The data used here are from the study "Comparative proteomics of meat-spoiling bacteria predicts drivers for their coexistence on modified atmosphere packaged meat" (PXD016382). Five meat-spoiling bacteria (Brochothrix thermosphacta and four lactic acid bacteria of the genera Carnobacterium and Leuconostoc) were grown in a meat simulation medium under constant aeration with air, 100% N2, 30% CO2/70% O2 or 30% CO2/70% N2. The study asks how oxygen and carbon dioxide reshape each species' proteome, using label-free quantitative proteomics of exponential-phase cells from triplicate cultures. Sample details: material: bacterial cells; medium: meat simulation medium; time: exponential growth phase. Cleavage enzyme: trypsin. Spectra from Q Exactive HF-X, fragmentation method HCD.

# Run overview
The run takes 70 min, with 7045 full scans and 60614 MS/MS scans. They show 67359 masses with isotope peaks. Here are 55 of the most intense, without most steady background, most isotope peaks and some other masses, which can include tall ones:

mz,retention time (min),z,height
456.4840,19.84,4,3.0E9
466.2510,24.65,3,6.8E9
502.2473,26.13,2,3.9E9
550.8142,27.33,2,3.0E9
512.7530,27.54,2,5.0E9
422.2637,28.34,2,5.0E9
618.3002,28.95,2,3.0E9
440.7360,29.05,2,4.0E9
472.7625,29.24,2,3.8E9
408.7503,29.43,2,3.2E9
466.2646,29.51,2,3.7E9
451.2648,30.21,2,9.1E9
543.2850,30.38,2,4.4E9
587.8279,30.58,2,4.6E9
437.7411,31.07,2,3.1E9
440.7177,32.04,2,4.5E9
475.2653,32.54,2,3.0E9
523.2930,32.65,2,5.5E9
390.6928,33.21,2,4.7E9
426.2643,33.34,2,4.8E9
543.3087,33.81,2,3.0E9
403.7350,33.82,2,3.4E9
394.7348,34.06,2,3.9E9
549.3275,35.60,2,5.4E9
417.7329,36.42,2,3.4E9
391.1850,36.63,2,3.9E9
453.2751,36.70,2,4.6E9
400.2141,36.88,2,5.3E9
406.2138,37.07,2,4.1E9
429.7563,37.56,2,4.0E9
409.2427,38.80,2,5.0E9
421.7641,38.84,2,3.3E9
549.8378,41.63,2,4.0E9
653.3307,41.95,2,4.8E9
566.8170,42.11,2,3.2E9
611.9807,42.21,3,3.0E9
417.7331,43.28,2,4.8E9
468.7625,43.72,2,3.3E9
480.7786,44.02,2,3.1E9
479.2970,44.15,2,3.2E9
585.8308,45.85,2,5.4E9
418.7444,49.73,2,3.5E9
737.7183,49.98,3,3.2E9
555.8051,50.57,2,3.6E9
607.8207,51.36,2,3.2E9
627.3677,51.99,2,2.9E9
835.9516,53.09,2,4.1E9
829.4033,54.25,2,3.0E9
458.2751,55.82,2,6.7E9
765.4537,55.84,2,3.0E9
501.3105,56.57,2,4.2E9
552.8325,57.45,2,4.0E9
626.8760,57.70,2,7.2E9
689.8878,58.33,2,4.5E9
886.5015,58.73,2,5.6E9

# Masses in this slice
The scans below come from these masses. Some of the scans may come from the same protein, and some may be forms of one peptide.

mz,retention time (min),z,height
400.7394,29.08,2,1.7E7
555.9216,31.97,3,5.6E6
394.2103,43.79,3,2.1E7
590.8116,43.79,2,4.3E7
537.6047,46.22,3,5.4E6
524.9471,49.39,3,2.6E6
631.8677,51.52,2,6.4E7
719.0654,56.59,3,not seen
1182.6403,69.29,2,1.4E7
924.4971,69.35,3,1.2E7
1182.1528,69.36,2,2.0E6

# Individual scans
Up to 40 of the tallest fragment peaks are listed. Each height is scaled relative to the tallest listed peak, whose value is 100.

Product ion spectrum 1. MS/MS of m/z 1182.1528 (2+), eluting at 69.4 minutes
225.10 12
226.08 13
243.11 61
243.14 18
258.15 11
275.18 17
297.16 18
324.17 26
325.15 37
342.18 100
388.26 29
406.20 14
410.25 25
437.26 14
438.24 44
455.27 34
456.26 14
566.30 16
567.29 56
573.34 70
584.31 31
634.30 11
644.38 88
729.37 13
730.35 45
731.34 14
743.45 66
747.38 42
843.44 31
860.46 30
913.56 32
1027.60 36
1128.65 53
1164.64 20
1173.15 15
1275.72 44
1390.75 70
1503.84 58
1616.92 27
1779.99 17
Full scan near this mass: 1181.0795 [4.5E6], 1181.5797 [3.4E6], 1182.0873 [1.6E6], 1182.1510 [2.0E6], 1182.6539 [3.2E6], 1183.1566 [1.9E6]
Assignment: QNVIEYLLDFTNGIVAGQLQK
Probability: 99%
Source protein: ATP synthase subunit a (atpB, A0A9Q3XSY5)
Assignments:
342.18,b3
644.38,y6
1390.75,y13
573.34,y5
743.45,y7
243.11,b2
1503.84,y14
567.29,b5-NH3
1128.65,y11
730.35,b6-NH3
1275.72,y12
438.24,b4-NH3
747.38,b6
325.15,b3-NH3
1027.60,y10
455.27,b4
913.56,y9
584.31,b5
843.44,b7-NH3
860.46,b7
388.26,y3
1616.92,y15
324.17,b3-H2O
243.14,int IE
275.18,y2
1779.99,y16
566.30,b5-H2O
1173.15,parent-H2O(2+)
406.20,int IEY
437.26,b4-H2O
729.37,b6-H2O
226.08,b2-NH3
225.10,b2-H2O
258.15,y2-NH3

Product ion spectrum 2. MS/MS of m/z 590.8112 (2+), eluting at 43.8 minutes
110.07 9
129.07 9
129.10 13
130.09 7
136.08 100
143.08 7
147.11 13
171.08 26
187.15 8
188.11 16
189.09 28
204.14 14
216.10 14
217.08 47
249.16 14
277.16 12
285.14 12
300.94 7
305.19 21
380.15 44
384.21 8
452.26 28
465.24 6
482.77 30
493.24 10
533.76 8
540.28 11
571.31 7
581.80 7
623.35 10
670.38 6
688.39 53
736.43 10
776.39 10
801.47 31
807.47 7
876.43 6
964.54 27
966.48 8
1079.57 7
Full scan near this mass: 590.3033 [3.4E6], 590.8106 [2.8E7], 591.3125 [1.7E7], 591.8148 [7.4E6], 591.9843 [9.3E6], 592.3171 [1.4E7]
Assignment: TDYLVHFTGK
Probability: 99%
Source protein: ABC-type quaternary amine transporter (C122C_0258, A0A9Q3XTU5)
Assignments:
136.08,Y immonium
688.39,y6
217.08,b2
380.15,b3
801.47,y7
482.77,y8(2+)
189.09,a2
452.26,y4
964.54,y8
305.19,y3
204.14,y2
249.16,int YL-CO
129.10,y1-H2O
147.11,y1
277.16,int YL
285.14,int HF
540.28,y9(2+)
493.24,b4
110.07,H immonium
384.21,int VHF
581.80,parent-H2O(2+)
571.31,y5-H2O
1079.57,y9
130.09,y1-NH3
465.24,a4
670.38,y6-H2O
876.43,b7

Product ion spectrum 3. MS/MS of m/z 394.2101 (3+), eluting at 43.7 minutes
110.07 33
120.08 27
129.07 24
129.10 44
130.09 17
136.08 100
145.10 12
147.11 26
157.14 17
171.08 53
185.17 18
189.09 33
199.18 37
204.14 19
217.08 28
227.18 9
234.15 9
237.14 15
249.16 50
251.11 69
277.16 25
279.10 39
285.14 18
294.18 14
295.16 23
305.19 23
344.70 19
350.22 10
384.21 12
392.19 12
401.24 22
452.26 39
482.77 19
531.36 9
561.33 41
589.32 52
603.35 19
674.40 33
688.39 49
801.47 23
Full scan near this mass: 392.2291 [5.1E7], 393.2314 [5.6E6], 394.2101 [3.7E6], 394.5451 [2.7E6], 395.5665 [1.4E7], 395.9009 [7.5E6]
The same neutral mass as scan 2, in a different charge state and at about the same time. Shared peaks include that scan's b2, y1, y2, y3, y4, y6, y7 and y8(2+).
Assignment: TDYLVHFTGK
Probability: 99%
Source protein: ABC-type quaternary amine transporter (C122C_0258, A0A9Q3XTU5)
Assignments:
136.08,Y immonium
251.11,int DY-CO
589.32,y5
249.16,int YL-CO
688.39,y6
129.10,y1-H2O
279.10,int DY
452.26,y4
189.09,a2
110.07,H immonium
217.08,b2
120.08,F immonium
147.11,y1
277.16,int YL
295.16,y5(2+)
305.19,y3
801.47,y7
401.24,y7(2+)
204.14,y2
344.70,y6(2+)
482.77,y8(2+)
285.14,int HF
130.09,y1-NH3
237.14,int VH
392.19,int DYL
384.21,int VHF
350.22,int LVH

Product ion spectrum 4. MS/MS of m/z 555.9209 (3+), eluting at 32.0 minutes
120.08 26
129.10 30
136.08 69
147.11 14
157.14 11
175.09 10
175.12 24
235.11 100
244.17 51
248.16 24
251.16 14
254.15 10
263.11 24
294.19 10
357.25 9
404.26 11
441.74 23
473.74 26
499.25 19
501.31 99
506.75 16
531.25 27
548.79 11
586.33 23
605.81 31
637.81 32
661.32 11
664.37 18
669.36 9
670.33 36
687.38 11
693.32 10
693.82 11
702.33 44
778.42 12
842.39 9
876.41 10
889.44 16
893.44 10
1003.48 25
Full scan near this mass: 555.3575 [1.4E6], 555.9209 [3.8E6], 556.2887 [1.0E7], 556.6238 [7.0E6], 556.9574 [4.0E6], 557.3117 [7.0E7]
Assignment: DFENVDAGM(ox)RPNER
Probability: 90%
Source protein: ABC-type quaternary amine transporter (C122C_0258, A0A9Q3XTU5)
Assignments:
235.11,a2
702.33,y12(2+)
670.33,y12-CH4SO(2+)
637.81,y11(2+)
605.81,y11-CH4SO(2+)
531.25,y9(2+)
120.08,F immonium
473.74,y8(2+)
175.12,y1
263.11,b2
441.74,y8-CH4SO(2+)
499.25,y9-CH4SO(2+)
693.82,y12-NH3(2+)
693.32,y12-H2O(2+)

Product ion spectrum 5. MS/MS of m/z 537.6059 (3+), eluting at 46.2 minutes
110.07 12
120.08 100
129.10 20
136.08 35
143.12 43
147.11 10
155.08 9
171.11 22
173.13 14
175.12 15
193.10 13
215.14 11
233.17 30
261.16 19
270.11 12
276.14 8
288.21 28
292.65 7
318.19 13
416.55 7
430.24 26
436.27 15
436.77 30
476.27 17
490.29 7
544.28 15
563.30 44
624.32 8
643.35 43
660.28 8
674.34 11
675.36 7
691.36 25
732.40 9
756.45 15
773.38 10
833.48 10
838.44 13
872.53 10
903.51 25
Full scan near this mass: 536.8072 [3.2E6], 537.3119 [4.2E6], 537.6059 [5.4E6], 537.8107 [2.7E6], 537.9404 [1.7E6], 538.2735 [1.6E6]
Assignment: GKNNDMLFQSGMIR
Probability: 99%
Source protein: Predicted transcriptional regulator (C122C_1318, A0ABM9V0C3)
Assignments:
120.08,F immonium
563.30,y5
288.21,y2
691.36,y6
476.27,y4
175.12,y1
838.44,y7
674.34,y6-NH3
660.28,b6

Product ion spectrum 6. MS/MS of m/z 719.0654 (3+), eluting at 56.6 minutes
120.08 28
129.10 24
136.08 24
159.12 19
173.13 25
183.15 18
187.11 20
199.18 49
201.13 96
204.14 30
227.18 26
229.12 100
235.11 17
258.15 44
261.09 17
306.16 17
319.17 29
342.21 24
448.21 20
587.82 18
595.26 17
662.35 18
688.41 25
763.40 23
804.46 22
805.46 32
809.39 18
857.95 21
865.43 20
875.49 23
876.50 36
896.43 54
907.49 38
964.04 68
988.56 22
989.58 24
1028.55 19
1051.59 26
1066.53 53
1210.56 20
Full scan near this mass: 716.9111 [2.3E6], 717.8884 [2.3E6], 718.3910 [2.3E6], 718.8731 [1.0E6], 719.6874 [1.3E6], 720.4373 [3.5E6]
Assignment: VEIVLRPEDLDLTTIEN(deam)GK
Probability: 99%
Source protein: ABC-type quaternary amine transporter (C122C_0258, A0A9Q3XTU5)
Assignments:
229.12,b2
201.13,a2
964.04,y17(2+)
907.49,y16(2+)
204.14,y2
319.17,y3
1051.59,b9
342.21,b3
129.10,y1-H2O
763.40,y7
857.95,y15(2+)
448.21,y4
187.11,y2-NH3
1028.55,y18(2+)
662.35,y6

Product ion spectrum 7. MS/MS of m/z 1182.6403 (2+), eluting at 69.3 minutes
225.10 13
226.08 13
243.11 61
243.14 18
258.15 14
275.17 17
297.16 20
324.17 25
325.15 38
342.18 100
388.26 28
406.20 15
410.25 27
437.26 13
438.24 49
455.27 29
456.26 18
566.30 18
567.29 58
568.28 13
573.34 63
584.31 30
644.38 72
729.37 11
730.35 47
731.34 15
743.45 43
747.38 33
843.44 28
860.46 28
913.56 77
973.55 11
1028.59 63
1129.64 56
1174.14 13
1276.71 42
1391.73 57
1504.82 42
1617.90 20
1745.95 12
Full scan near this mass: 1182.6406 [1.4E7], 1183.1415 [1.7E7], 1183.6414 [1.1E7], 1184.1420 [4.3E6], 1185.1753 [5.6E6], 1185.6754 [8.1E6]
Against scan 1, this peptide measures about 0.97 Da heavier. The peaks in common include that scan's b6, b7, y2, y3, y5, y6, y7 and y9. Moved by the same mass: that scan's y10 to 1028.59, y11 to 1129.64, y12 to 1276.71, y13 to 1391.73, y14 to 1504.82.
Assignment: QNVIEYLLDFTN(deam)GIVAGQLQK
Probability: 99%
Source protein: ATP synthase subunit a (atpB, A0A9Q3XSY5)
Assignments:
342.18,b3
913.56,y9
644.38,y6
573.34,y5
1028.59,y10
243.11,b2
567.29,b5-NH3
1391.73,y13
1129.64,y11
438.24,b4-NH3
730.35,b6-NH3
743.45,y7
1504.82,y14
1276.71,y12
325.15,b3-NH3
747.38,b6
584.31,b5
455.27,b4
860.46,b7
843.44,b7-NH3
388.26,y3
324.17,b3-H2O
1617.90,y15
566.30,b5-H2O
243.14,int IE
275.17,y2
406.20,int IEY
258.15,y2-NH3
437.26,b4-H2O
226.08,b2-NH3
1174.14,parent-NH3(2+)
225.10,b2-H2O
729.37,b6-H2O
973.55,b8

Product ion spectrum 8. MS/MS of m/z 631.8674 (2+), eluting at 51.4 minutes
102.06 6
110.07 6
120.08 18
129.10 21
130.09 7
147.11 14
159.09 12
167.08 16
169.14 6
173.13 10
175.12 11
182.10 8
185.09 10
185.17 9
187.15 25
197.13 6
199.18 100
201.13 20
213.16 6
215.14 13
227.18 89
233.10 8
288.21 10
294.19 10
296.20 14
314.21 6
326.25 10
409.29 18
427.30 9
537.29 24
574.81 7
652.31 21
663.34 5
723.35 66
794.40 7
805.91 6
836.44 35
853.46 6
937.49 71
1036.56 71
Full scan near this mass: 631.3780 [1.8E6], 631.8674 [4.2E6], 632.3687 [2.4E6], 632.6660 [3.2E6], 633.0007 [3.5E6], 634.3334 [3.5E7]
Assignment: LIVTIADQSFR
Probability: 99%
Source protein: ABC-type quaternary amine transporter (C122C_0258, A0A9Q3XTU5)
Assignments:
199.18,a2
227.18,b2
937.49,y8
1036.56,y9
723.35,y6
836.44,y7
187.15,int TI-CO
537.29,y4
652.31,y5
201.13,int VT
409.29,b4-H2O
120.08,F immonium
296.20,int IVT-H2O
215.14,int TI
175.12,y1
173.13,int VT-CO
326.25,b3
427.30,b4
185.17,int IV-CO
314.21,int IVT
197.13,int TI-H2O
213.16,int IV

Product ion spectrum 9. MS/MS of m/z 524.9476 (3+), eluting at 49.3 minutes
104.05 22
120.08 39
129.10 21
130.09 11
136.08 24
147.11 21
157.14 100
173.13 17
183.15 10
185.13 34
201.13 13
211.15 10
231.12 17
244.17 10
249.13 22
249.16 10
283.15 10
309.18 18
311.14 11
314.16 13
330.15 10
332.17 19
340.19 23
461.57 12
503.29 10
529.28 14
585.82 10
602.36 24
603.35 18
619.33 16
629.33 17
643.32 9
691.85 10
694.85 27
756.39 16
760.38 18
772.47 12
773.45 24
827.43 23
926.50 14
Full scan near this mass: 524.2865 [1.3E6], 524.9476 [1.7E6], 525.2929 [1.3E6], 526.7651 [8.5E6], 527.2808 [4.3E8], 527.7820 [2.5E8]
Assignment: AIMSLMVAHGMGVQK
Probability: 99%
Source protein: ATP synthase subunit a (atpB, A0A9Q3XSY5)
Assignments:
157.14,a2
185.13,b2
694.85,y13(2+)
827.43,y8
104.05,M immonium
147.11,y1
129.10,y1-H2O
332.17,int IMS
629.33,y12(2+)
173.13,int SL-CO
619.33,y6
756.39,y7
529.28,y10(2+)
926.50,y9
201.13,int SL
314.16,int IMS-H2O
130.09,y1-NH3
585.82,y11(2+)

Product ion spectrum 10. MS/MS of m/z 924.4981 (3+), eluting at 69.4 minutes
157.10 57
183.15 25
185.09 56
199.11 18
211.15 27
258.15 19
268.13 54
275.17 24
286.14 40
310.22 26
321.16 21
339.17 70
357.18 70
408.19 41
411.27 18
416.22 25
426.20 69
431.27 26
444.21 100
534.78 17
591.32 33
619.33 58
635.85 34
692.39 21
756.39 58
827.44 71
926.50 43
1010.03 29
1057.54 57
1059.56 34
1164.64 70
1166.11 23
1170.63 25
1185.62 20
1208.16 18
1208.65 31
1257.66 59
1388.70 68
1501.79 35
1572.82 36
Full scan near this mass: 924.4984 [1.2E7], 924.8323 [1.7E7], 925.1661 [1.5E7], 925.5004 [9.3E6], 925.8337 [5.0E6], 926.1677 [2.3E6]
Relative to scan 9, this peptide measures about 1198.65 Da heavier. Shared peaks include scan 9's y6, y7, y8 and y9.
Assignment: SPTASPIVTMTLAIMSLMVAHGMGVQK
Probability: 99%
Source protein: ATP synthase subunit a (atpB, A0A9Q3XSY5)
Assignments:
444.21,b5
827.44,y8
339.17,b4-H2O
357.18,b4
1164.64,y22(2+)
426.20,b5-H2O
1388.70,y13
1257.66,y12
756.39,y7
619.33,y6
1057.54,y10
157.10,a2
185.09,b2
268.13,b3-H2O
926.50,y9
286.14,b3
1572.82,y15
1501.79,y14
1059.56,y20(2+)
1208.65,y23(2+) iso1
1010.03,y19(2+)
211.15,int PI
431.27,y4
310.22,int PIV
183.15,int PI-CO
1170.63,y11
416.22,a5
275.17,y2
258.15,a3
1208.16,y23(2+)
411.27,int PIVT
199.11,int PT

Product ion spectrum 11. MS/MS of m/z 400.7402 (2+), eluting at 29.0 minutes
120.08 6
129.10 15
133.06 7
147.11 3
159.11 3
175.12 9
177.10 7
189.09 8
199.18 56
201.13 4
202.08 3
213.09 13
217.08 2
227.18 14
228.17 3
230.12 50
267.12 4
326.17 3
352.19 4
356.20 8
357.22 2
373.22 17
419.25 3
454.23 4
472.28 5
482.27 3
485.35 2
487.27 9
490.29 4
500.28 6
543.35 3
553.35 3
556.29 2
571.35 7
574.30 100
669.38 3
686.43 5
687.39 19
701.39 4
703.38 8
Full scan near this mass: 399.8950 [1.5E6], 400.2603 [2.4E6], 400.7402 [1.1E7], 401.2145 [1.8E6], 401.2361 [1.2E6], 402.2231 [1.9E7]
Assignment: LLSNPTR
Probability: 99%
Source protein: Predicted transcriptional regulator (C122C_1318, A0ABM9V0C3)
Assignments:
574.30,y5
199.18,a2
687.39,y6
373.22,y3
227.18,b2
175.12,y1
487.27,y4
356.20,y3-NH3
201.13,int LS
669.38,y6-H2O
202.08,int SN
556.29,y5-H2O

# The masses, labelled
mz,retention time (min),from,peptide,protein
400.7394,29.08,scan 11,LLSNPTR,Predicted transcriptional regulator (A0ABM9V0C3)
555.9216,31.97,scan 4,DFENVDAGM(ox)RPNER,ABC-type quaternary amine transporter (A0A9Q3XTU5)
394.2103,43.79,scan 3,TDYLVHFTGK,ABC-type quaternary amine transporter (A0A9Q3XTU5)
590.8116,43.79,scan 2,TDYLVHFTGK,ABC-type quaternary amine transporter (A0A9Q3XTU5)
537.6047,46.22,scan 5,GKNNDMLFQSGMIR,Predicted transcriptional regulator (A0ABM9V0C3)
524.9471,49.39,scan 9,AIMSLMVAHGMGVQK,atpB
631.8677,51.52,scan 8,LIVTIADQSFR,ABC-type quaternary amine transporter (A0A9Q3XTU5)
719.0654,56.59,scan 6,VEIVLRPEDLDLTTIEN(deam)GK,ABC-type quaternary amine transporter (A0A9Q3XTU5)
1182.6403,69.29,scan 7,QNVIEYLLDFTN(deam)GIVAGQLQK,atpB
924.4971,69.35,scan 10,SPTASPIVTMTLAIMSLMVAHGMGVQK,atpB
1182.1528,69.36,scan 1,QNVIEYLLDFTNGIVAGQLQK,atpB

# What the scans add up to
- Scans 1, 7, 9 and 10: 3 peptides of ATP synthase subunit a (atpB, A0A9Q3XSY5). These scans cover residues 49-69 and 109-135 of its 241 residues.
- Scans 2, 3, 4, 6 and 8: 4 peptides of ABC-type quaternary amine transporter (C122C_0258, A0A9Q3XTU5). These scans cover residues 251-304 of its 370 residues.
- Scans 5 and 11: 2 peptides of Predicted transcriptional regulator (C122C_1318, A0ABM9V0C3). These scans cover residues 2-15 and 19-25 of its 107 residues.